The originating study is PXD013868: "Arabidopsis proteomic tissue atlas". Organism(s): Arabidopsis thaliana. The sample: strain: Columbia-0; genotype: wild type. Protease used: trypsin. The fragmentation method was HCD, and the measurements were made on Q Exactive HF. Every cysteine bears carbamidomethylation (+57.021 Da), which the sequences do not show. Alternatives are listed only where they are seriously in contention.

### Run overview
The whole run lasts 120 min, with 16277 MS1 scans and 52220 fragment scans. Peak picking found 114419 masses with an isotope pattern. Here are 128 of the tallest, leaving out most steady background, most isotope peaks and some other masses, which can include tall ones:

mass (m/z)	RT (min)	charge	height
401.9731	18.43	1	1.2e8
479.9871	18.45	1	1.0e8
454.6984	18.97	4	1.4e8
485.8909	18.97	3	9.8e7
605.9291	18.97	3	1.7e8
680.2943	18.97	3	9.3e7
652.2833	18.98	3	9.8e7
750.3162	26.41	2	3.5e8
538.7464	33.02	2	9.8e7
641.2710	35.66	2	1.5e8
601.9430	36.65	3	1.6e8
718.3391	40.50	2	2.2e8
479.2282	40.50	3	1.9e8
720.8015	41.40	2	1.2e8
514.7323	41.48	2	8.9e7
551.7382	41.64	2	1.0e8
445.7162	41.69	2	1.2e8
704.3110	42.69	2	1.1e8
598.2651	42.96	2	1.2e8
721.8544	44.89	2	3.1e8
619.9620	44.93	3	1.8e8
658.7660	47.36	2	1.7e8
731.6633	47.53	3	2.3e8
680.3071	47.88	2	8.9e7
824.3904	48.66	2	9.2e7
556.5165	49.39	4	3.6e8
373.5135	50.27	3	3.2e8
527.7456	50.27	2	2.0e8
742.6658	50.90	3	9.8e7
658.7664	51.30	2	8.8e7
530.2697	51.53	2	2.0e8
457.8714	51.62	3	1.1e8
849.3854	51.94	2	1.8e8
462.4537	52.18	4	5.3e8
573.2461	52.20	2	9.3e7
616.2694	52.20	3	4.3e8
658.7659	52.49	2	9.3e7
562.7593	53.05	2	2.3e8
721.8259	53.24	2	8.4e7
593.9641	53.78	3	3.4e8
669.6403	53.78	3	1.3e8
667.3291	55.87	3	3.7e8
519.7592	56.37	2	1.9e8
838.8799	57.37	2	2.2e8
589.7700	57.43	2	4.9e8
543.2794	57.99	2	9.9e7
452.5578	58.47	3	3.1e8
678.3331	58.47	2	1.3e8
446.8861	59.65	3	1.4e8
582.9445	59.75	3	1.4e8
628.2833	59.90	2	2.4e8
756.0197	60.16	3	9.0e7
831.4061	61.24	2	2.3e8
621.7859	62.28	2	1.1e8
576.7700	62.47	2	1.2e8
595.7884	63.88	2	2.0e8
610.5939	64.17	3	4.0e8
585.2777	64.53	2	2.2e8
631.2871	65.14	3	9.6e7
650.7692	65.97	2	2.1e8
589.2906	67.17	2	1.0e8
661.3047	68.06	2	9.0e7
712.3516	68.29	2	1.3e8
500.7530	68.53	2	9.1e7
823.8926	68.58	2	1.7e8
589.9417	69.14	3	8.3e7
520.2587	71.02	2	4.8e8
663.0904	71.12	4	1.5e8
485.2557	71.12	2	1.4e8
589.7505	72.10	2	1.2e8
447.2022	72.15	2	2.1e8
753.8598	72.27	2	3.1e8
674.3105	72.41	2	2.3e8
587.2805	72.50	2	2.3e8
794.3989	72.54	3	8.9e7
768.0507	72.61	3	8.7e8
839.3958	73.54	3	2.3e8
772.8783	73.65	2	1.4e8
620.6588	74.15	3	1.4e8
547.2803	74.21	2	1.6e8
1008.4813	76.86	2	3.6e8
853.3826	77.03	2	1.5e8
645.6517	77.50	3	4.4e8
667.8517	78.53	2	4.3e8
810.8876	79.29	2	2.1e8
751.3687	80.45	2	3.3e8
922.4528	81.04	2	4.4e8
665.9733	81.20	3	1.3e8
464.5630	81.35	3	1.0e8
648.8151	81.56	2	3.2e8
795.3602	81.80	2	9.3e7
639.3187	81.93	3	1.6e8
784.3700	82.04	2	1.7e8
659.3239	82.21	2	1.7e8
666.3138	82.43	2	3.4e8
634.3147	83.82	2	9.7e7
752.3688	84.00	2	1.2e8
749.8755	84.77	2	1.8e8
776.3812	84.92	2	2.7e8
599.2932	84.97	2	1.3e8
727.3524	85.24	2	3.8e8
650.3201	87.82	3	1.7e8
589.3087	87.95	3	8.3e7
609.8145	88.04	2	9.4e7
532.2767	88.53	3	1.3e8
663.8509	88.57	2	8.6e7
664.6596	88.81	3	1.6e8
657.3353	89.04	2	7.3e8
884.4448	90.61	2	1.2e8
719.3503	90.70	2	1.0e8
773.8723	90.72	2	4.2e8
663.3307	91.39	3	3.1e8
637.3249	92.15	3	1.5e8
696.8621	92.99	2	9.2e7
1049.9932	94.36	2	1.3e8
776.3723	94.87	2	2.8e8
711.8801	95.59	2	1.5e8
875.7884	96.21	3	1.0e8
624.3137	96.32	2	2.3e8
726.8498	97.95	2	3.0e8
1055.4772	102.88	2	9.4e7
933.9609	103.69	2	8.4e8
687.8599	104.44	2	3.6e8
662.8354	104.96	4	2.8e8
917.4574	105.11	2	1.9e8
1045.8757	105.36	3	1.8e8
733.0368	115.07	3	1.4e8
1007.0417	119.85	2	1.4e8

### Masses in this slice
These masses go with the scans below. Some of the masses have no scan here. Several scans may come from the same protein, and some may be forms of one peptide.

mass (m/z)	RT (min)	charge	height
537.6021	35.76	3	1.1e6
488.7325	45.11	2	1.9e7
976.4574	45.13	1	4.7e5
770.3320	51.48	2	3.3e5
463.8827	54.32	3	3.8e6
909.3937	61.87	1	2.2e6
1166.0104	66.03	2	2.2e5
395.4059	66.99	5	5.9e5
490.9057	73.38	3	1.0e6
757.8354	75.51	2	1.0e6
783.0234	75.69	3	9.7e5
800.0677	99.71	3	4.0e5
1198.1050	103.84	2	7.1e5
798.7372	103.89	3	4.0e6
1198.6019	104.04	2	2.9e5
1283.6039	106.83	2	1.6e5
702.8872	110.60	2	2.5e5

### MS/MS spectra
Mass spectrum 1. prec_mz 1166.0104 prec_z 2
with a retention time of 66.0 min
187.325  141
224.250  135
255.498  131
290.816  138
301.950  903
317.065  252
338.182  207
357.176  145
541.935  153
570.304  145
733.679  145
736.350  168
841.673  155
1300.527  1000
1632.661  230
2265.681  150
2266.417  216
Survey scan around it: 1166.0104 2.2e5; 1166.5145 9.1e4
Candidate peptides: {"GEGLQTIDM(+15.99)NQDNYM(+15.99)EEALK": "tentative"}
Peak assignments:
736.35,y6
1632.66,y13
357.18,b4
1300.53,b12-H2O

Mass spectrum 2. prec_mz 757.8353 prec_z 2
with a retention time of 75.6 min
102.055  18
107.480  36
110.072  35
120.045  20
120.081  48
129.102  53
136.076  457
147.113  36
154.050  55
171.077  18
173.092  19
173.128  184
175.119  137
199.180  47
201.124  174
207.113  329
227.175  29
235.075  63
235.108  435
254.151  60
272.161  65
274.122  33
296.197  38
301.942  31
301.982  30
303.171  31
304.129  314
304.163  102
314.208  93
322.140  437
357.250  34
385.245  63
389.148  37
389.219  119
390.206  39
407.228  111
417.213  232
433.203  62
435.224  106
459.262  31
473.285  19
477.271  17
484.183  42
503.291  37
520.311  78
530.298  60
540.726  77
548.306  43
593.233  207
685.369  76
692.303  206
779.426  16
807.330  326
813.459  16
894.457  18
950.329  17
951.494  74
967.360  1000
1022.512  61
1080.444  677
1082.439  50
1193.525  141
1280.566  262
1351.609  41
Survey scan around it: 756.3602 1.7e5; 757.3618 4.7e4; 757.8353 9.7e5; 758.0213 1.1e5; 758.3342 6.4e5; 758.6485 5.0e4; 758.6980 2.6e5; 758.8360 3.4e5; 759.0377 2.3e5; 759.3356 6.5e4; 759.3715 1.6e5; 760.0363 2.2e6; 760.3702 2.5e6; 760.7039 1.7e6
Candidate peptides: {"YASLLCDVCEER": "confident"}
Peak assignments:
175.12,y1
304.16,y2
433.20,y3
593.23,y4
692.30,y5
807.33,y6
967.36,y7
484.18,y7^2+
1080.44,y8
540.73,y8^2+
1193.53,y9
1280.57,y10
1351.61,y11
235.11,b2
322.14,b3
435.22,b4
548.31,b5
950.33,y7-NH3
304.13,b3-H2O
417.21,b4-H2O
530.30,b5-H2O
207.11,a2
407.23,a4
520.31,a5
173.13,SL-CO internal
199.18,LL-CO internal
201.12,SL internal
227.18,LL internal
254.15,ASL-H2O internal
272.16,ASL internal
274.12,LC internal
296.20,SLL-H2O internal
314.21,SLL internal
385.25,ASLL internal
389.15,LCD internal
102.06,Imm-E
136.08,Imm-Y

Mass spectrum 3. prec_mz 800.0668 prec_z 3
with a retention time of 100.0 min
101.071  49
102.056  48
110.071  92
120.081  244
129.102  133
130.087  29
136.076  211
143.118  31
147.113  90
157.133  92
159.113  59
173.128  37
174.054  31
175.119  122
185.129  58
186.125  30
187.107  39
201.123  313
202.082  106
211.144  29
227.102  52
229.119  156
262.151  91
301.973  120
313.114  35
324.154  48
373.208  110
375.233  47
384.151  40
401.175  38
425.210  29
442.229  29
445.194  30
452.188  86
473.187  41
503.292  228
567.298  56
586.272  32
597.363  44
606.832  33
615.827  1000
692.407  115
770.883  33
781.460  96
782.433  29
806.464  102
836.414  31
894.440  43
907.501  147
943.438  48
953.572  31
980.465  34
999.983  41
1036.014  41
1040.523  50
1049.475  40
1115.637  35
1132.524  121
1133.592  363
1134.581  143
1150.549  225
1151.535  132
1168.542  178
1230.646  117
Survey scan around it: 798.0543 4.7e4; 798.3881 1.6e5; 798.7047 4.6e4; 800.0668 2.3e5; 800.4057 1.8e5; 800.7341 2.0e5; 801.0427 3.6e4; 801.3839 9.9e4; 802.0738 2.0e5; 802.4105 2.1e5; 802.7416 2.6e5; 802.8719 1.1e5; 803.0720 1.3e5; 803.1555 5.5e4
Candidate peptides: {"DLEDIIHGSSTPPETW(+3.99)IQISR": "fairly confident"}
Peak assignments:
175.12,y1
262.15,y2
375.23,y3
503.29,y4
907.50,y7
1133.59,y9
567.30,y9^2+
1230.65,y10
615.83,y10^2+
229.12,b2
473.19,b4
586.27,b5
836.41,b7
980.47,b9
1168.54,b11
201.12,a2
445.19,a4
227.10,PE internal
324.15,PPE internal
101.07,Imm-Q
102.06,Imm-E
110.07,Imm-H

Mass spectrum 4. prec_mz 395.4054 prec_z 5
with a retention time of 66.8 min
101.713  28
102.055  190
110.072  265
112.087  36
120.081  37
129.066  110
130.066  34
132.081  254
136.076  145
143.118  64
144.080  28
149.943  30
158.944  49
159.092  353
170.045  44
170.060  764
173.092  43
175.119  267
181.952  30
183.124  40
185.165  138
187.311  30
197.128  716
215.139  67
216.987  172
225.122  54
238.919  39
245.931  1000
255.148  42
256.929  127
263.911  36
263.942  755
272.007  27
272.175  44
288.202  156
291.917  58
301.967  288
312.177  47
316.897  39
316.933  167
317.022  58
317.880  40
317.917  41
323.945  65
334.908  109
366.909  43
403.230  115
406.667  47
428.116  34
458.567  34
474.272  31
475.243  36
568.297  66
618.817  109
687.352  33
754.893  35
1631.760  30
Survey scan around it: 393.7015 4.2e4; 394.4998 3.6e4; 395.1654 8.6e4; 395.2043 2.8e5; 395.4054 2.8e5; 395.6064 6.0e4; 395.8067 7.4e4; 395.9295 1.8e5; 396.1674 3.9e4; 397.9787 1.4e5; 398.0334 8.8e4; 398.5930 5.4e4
Candidate peptides: not identified

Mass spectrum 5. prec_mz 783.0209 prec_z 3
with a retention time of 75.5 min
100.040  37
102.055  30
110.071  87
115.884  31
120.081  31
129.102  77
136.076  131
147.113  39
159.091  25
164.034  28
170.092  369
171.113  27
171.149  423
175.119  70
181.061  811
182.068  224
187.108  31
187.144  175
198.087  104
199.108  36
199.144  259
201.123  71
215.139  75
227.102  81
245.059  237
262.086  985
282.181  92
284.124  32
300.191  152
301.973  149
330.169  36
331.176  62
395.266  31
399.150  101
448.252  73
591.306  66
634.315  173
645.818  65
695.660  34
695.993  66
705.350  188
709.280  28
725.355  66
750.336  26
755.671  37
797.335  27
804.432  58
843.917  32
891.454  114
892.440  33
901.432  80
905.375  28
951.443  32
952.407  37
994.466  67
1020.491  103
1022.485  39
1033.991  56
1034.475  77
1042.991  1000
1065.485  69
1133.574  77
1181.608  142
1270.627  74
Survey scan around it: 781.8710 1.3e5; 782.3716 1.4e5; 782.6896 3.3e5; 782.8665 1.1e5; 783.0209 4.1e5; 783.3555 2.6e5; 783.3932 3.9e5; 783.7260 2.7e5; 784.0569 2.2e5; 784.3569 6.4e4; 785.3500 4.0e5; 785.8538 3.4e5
Candidate peptides: {"NM(+15.99)PGEDSLSEHLESVAGEATTR as its M+1 isotope": "confident"}
Peak assignments:
175.12,y1
448.25,y4
634.32,y6
705.35,y7
804.43,y8
891.45,y9
1020.49,y10
1133.57,y11
1270.63,y12
843.92,y16^2+
901.43,y17^2+
994.47,y19^2+
1042.99,y20^2+
695.66,y20^3+
262.09,b2
1033.99,y20-H2O^2+
1034.48,y20-NH3^2+
198.09,b2-CH4SO
245.06,b2-NH3
171.11,VA internal
187.11,SV internal
201.12,SL internal
284.12,PGE internal
330.17,LSE internal
399.15,PGED internal
102.06,Imm-E
110.07,Imm-H
695.99,y20^3+ M+1

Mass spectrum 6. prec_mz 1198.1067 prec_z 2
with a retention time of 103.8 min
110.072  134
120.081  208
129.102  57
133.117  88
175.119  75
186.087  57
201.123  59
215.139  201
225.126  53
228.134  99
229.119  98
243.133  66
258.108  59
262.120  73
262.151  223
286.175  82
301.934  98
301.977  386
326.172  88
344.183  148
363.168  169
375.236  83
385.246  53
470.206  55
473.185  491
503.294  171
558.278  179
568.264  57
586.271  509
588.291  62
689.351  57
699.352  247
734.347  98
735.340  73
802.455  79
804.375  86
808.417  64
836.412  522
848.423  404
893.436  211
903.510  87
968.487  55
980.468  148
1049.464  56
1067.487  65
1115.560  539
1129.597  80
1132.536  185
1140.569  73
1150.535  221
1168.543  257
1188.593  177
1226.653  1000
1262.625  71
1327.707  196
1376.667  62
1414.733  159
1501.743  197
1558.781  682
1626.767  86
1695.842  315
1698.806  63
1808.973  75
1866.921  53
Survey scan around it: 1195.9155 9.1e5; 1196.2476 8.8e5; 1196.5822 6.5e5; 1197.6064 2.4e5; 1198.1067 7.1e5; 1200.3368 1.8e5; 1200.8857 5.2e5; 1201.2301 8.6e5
Candidate peptides: {"DLEDIIHGSSTPPETWIQISR as its M+1 isotope": "confident"}
Peak assignments:
175.12,y1
262.15,y2
375.24,y3
503.29,y4
802.46,y6
903.51,y7
1129.60,y9
1226.65,y10
1327.71,y11
1414.73,y12
1501.74,y13
1558.78,y14
1695.84,y15
848.42,y15^2+
229.12,b2
473.19,b4
586.27,b5
699.35,b6
836.41,b7
893.44,b8
980.47,b9
1067.49,b10
1168.54,b11
568.26,b5-H2O
1150.54,b11-H2O
201.12,a2
558.28,a5
808.42,a7
1188.59,precursor-H2O^2+
215.14,LE-CO internal
243.13,LE internal
110.07,Imm-H

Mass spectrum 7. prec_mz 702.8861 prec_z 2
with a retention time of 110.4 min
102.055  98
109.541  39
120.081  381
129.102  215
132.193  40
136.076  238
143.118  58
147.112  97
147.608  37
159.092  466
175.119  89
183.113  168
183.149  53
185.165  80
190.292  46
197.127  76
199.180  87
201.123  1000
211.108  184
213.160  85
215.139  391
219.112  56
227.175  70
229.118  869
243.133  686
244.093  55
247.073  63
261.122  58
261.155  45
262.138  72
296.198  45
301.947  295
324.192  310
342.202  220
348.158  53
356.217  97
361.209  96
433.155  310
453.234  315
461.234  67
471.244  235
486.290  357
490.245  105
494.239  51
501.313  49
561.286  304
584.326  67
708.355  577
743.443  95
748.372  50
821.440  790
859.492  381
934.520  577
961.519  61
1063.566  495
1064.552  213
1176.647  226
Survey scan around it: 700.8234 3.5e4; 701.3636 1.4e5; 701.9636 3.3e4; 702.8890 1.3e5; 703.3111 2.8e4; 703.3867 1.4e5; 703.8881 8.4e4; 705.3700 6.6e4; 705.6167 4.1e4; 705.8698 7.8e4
Candidate peptides: {"EVIEIIFAEVDK": "confident"}
Peak assignments:
147.11,y1
262.14,y2
361.21,y3
490.25,y4
561.29,y5
708.36,y6
821.44,y7
934.52,y8
1063.57,y9
1176.65,y10
229.12,b2
342.20,b3
471.24,b4
584.33,b5
129.10,y1-H2O
211.11,b2-H2O
324.19,b3-H2O
453.23,b4-H2O
102.06,a1
201.12,a2
185.17,VI-CO internal
199.18,II-CO internal
213.16,VI internal
215.14,IE-CO internal
219.11,FA internal
227.18,II internal
243.13,IE internal
356.22,IEI internal
120.08,Imm-F

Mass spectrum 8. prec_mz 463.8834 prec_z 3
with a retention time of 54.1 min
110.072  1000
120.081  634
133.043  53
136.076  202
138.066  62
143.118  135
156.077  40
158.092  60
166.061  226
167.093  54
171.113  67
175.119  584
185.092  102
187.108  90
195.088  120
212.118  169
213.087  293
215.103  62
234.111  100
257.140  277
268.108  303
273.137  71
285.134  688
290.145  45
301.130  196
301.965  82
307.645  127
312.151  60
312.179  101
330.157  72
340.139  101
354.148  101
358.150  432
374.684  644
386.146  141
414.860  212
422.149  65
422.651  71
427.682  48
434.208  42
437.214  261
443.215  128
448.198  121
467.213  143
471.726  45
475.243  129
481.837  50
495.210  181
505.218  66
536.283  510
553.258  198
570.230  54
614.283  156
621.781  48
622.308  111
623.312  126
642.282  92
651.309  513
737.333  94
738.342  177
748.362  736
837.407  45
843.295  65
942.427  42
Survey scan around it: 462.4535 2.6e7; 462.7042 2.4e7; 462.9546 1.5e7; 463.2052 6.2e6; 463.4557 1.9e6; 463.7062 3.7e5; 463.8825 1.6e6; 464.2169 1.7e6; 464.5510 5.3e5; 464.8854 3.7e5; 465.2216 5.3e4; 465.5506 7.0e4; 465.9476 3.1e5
Candidate peptides: {"FHYGHPDVFDR": "confident"}
Peak assignments:
175.12,y1
290.15,y2
437.21,y3
536.28,y4
651.31,y5
748.36,y6
374.68,y6^2+
443.22,y7^2+
471.73,y8^2+
553.26,y9^2+
621.78,y10^2+
414.86,y10^3+
285.13,b2
448.20,b3
505.22,b4
642.28,b5
427.68,b7^2+
158.09,y1-NH3
434.21,y7-H2O^2+
257.14,a2
614.28,a5
167.09,GH-CO internal
185.09,PD-CO internal
187.11,DV-CO internal
195.09,GH internal
213.09,PD internal
215.10,DV internal
273.14,HY-CO internal
301.13,HY internal
358.15,HYG internal
495.21,HYGH internal
110.07,Imm-H
120.08,Imm-F
136.08,Imm-Y

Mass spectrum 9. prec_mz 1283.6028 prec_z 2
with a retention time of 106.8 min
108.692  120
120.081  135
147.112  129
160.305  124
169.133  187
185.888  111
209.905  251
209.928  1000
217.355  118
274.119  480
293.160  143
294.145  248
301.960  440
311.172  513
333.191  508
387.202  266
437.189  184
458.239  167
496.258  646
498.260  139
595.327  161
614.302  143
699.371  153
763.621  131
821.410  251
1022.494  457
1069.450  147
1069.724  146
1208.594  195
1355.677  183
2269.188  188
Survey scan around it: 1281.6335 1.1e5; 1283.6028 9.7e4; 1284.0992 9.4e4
Candidate peptides: {"NPVSSFSSFQEFSVSNPEVYWK as its M+1 isotope": "fairly confident"}
Peak assignments:
147.11,y1
333.19,y2
496.26,y3
595.33,y4
821.41,y6
1022.49,y8
1208.59,y10
1355.68,y11
311.17,b3
293.16,b3-H2O
294.15,b3-NH3
614.30,b6-H2O
120.08,Imm-F

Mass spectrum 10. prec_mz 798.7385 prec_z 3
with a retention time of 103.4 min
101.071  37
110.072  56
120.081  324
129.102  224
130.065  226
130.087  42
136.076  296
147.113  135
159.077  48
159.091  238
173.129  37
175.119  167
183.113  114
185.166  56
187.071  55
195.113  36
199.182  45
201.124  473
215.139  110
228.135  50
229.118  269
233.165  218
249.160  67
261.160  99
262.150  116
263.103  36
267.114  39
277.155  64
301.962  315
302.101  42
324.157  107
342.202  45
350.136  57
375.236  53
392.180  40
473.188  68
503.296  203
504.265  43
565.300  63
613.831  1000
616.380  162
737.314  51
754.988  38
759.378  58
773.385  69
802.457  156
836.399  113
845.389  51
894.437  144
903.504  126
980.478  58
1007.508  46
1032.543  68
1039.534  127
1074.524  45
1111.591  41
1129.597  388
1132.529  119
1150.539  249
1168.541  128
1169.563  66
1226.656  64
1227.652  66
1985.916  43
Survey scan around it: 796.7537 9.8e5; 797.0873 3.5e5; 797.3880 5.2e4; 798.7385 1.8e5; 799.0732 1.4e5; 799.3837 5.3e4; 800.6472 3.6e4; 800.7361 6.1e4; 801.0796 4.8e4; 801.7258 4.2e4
Compared with scan 3, the neutral mass is about 3.98 Da lighter. Recurring here: scan 3's b2, b4, b9, b11, y1, y2, y3 and y4. Moved by the same mass, divided by the ion's charge: that scan's y7 to 903.50, y9 to 1129.60, y9^2+ to 565.30, y10 to 1226.66, y10^2+ to 613.83.
Candidate peptides: {"DLEDIIHGSSTPPETWIQISR": "confident"}
Peak assignments:
175.12,y1
262.15,y2
375.24,y3
503.30,y4
616.38,y5
802.46,y6
903.50,y7
1032.54,y8
1129.60,y9
565.30,y9^2+
1226.66,y10
613.83,y10^2+
229.12,b2
473.19,b4
980.48,b9
1168.54,b11
1111.59,y9-H2O
1074.52,y19-H2O^2+
1150.54,b11-H2O
201.12,a2
195.11,PP internal
324.16,PPE internal
342.20,DII internal
101.07,Imm-Q
110.07,Imm-H
159.09,Imm-W
1227.65,y10 M+1

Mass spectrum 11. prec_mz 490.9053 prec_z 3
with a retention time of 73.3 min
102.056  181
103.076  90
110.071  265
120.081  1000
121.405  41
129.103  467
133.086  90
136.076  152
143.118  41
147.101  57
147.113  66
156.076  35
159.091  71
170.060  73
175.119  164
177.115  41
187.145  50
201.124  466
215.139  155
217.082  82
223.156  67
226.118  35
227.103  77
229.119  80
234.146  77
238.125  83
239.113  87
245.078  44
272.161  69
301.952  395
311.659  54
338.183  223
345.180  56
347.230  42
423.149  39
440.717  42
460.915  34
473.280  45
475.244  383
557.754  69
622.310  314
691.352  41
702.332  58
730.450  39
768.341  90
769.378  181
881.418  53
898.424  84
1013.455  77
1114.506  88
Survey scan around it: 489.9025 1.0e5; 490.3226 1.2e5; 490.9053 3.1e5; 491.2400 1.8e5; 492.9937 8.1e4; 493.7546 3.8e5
Candidate peptides: {"KDITDEFFHYR": "confident"}
Peak assignments:
175.12,y1
338.18,y2
475.24,y3
238.13,y3^2+
622.31,y4
311.66,y4^2+
769.38,y5
898.42,y6
1013.46,y7
1114.51,y8
557.75,y8^2+
702.33,b6
226.12,b2-H2O
227.10,b2-NH3
187.15,IT-CO internal
201.12,DI-CO internal
215.14,IT internal
217.08,TD internal
229.12,DI internal
245.08,DE internal
102.06,Imm-E
110.07,Imm-H
120.08,Imm-F
136.08,Imm-Y

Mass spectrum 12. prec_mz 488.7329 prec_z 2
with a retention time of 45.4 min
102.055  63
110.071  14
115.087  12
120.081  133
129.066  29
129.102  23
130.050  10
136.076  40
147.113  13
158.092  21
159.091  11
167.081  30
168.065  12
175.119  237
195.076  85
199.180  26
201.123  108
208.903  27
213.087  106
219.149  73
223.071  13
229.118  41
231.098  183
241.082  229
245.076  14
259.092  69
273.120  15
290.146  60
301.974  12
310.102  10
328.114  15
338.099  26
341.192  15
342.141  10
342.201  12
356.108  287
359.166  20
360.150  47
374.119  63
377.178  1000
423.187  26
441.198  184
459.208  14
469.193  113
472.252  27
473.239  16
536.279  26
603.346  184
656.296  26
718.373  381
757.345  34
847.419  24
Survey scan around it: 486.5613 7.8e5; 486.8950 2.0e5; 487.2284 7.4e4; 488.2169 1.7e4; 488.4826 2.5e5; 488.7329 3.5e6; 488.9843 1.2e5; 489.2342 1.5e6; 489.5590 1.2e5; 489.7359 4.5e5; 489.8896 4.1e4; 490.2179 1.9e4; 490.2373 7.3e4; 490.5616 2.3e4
Candidate peptides: {"EEDLISDR": "confident"}
Peak assignments:
175.12,y1
290.15,y2
377.18,y3
603.35,y5
718.37,y6
847.42,y7
259.09,b2
374.12,b3
158.09,y1-NH3
273.12,y2-NH3
359.17,y3-H2O
360.15,y3-NH3
472.25,y4-H2O
473.24,y4-NH3
241.08,b2-H2O
356.11,b3-H2O
469.19,b4-H2O
102.06,a1
231.10,a2
201.12,IS internal
229.12,DL internal
245.08,ED internal
342.20,DLI internal

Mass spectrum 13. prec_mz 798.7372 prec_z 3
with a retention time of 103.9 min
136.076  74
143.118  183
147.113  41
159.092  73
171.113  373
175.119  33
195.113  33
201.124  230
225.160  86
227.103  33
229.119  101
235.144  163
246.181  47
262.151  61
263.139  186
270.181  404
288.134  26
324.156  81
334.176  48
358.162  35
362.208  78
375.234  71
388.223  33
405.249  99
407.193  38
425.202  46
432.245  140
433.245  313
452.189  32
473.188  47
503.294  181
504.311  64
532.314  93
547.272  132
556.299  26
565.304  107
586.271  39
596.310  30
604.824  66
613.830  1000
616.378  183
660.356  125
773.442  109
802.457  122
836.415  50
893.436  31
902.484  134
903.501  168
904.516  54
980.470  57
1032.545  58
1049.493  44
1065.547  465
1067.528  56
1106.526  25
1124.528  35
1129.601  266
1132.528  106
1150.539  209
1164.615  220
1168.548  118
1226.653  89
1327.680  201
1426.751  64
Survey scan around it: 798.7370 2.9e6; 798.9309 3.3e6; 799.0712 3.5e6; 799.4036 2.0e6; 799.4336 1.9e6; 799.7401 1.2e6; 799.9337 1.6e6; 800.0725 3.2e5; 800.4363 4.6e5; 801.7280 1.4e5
The same precursor as scan 10. Shared peaks include that scan's y5, y6, y7, y8, y9, y9^2+, y10 and y10^2+.
Candidate peptides: {"DLEDIIHGSSTPPETWIQISR": "confident"}
Peak assignments:
175.12,y1
262.15,y2
375.23,y3
503.29,y4
616.38,y5
802.46,y6
903.50,y7
1032.55,y8
1129.60,y9
565.30,y9^2+
1226.65,y10
613.83,y10^2+
229.12,b2
358.16,b3
473.19,b4
586.27,b5
836.42,b7
893.44,b8
980.47,b9
1168.55,b11
556.30,y9-H2O^2+
604.82,y10-H2O^2+
1049.49,b10-H2O
1150.54,b11-H2O
201.12,a2
195.11,PP internal
227.10,PE internal
288.13,TW internal
324.16,PPE internal
425.20,TPPE internal
159.09,Imm-W
Apparently also in the isolation window: AVVYVYELIDGEVK [z=2] - y1 147.11, b2 171.11, y2 246.18, b3 270.18, y4 432.25, b4 433.25, b5 532.31, y5 547.27, y6 660.36, y7 773.44, y8 902.48, y9 1065.55, y10 1164.62, y11 1327.68, y12 1426.75

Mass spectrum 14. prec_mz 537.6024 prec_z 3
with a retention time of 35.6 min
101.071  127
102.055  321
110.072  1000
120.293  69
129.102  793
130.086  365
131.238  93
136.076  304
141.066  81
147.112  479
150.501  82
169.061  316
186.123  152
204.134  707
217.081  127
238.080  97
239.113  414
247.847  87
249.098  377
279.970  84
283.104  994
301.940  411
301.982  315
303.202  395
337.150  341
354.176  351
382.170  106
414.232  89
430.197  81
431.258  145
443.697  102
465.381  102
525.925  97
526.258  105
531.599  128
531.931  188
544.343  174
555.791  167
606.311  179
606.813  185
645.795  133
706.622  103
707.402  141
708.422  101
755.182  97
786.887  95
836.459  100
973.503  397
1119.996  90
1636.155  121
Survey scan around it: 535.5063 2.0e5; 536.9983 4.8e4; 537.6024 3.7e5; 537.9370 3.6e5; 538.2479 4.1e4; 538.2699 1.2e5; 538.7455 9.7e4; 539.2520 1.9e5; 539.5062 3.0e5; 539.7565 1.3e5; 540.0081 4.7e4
Candidate peptides: {"EGNVTHHEYIQVGK": "confident"}
Peak assignments:
147.11,y1
204.13,y2
303.20,y3
431.26,y4
544.34,y5
707.40,y6
836.46,y7
973.50,y8
555.79,y9^2+
606.31,y10^2+
129.10,y1-H2O
130.09,y1-NH3
186.12,y2-H2O
414.23,y4-NH3
169.06,b2-H2O
283.10,b3-H2O
382.17,b4-H2O
443.70,b8-H2O^2+
645.80,b11-H2O^2+
102.06,a1
531.60,precursor-H2O^3+
531.93,precursor-NH3^3+
239.11,TH internal
101.07,Imm-Q
110.07,Imm-H
136.08,Imm-Y
606.81,y10^2+ M+1

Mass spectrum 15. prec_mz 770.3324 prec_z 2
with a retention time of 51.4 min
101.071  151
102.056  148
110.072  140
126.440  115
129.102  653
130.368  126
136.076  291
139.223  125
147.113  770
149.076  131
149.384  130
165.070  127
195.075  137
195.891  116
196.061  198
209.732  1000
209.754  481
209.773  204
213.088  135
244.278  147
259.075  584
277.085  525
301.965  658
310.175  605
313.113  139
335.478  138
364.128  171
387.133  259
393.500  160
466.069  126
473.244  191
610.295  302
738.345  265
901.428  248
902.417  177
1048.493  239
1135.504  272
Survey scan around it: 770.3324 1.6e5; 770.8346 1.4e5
Candidate peptides: {"EM(+15.99)QSFYQHYYK": "confident"}
Peak assignments:
147.11,y1
310.18,y2
473.24,y3
610.30,y4
738.35,y5
901.43,y6
1048.49,y7
1135.50,y8
277.09,b2
129.10,y1-H2O
213.09,b2-CH4SO
259.08,b2-H2O
387.13,b3-H2O
102.06,a1
101.07,Imm-Q
110.07,Imm-H
136.08,Imm-Y

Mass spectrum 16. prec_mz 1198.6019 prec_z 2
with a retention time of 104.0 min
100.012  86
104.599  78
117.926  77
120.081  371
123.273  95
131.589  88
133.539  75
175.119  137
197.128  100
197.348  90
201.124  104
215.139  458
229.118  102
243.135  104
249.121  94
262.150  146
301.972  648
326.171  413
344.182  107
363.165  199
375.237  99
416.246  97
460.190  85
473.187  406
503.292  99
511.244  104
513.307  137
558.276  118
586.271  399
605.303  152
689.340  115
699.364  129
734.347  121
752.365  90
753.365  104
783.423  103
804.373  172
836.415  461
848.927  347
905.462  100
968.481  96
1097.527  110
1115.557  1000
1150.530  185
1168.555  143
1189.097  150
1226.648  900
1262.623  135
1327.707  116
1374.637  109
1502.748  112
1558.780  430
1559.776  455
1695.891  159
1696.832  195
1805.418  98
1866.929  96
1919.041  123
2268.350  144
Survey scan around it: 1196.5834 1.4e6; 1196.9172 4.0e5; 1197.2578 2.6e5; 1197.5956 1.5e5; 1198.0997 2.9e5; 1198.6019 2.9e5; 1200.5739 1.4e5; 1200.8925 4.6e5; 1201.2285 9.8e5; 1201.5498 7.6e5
Candidate peptides: {"DLEDIIHGSSTPPETWIQISR as its M+2 isotope": "fairly confident", "DLEDIIHGSSTPPETWIQ(+0.98)ISR as its M+1 isotope": "doubtful"}
The 1 Da shift has two readings: isotope or deamidation.
Peak assignments (best match):
175.12,y1
262.15,y2
375.24,y3
503.29,y4
1226.65,y10
1327.71,y11
1558.78,y14
229.12,b2
473.19,b4
586.27,b5
699.36,b6
836.42,b7
1168.56,b11
1150.53,b11-H2O
201.12,a2
558.28,a5
1189.10,precursor-NH3^2+
1559.78,y14 M+1

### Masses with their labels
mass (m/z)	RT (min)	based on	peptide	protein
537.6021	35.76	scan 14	EGNVTHHEYIQVGK	CALS3 (or a close relative)
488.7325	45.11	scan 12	EEDLISDR	CALS3 (or a close relative)
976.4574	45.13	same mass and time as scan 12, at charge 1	EEDLISDR	CALS3 (or a close relative)
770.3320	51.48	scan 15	EM(+15.99)QSFYQHYYK	CALS3 (or a close relative)
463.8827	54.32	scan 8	FHYGHPDVFDR	CALS3 (or a close relative)
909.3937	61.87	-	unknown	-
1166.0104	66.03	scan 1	GEGLQTIDM(+15.99)NQDNYM(+15.99)EEALK (uncertain)	CALS3, if the peptide is right
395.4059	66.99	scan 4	unknown	-
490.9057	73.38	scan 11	KDITDEFFHYR	GLDH
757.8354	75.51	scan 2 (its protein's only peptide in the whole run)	YASLLCDVCEER	Ubiquitin carboxyl-terminal hydrolase-related protein (A0A1P8BG67) (rests on one peptide)
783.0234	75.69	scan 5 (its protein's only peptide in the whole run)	NM(+15.99)PGEDSLSEHLESVAGEATTR as its M+1 isotope	Ubiquitin carboxyl-terminal hydrolase-related protein (A0A1P8BG67) (rests on one peptide)
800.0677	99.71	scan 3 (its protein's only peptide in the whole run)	DLEDIIHGSSTPPETW(+3.99)IQISR	AAE17 (rests on one peptide)
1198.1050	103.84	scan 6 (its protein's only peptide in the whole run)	DLEDIIHGSSTPPETWIQISR as its M+1 isotope	AAE17 (rests on one peptide)
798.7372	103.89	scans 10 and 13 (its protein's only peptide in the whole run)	DLEDIIHGSSTPPETWIQISR	AAE17 (rests on one peptide)
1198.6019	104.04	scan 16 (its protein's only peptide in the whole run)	DLEDIIHGSSTPPETWIQISR as its M+2 isotope	AAE17 (rests on one peptide)
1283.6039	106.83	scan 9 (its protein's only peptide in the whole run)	NPVSSFSSFQEFSVSNPEVYWK as its M+1 isotope	AAE17 (rests on one peptide)
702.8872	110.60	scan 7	EVIEIIFAEVDK	CALS3

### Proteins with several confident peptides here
- Scans 2 and 5: 2 peptides of Ubiquitin carboxyl-terminal hydrolase-related protein (At5g61940, A0A1P8BG67). These scans cover residues 652-663 and 894-915 of its 1208 residues.
- Scans 3, 6, 9, 10, 13 and 16: 2 peptides of Probable acyl-activating enzyme 17, peroxisomal (AAE17, F4KBF3). These scans cover residues 30-50 and 110-131 of its 721 residues.
- Scans 7, 8, 12, 14 and 15: 5 peptides of Callose synthase 3 (CALS3, Q9LXT9). These scans cover residues 116-126, 831-838, 920-931, 1417-1427 and 1459-1472 of its 1955 residues. 4 of the peptides could also come from a close relative. Scan 1 may belong here too.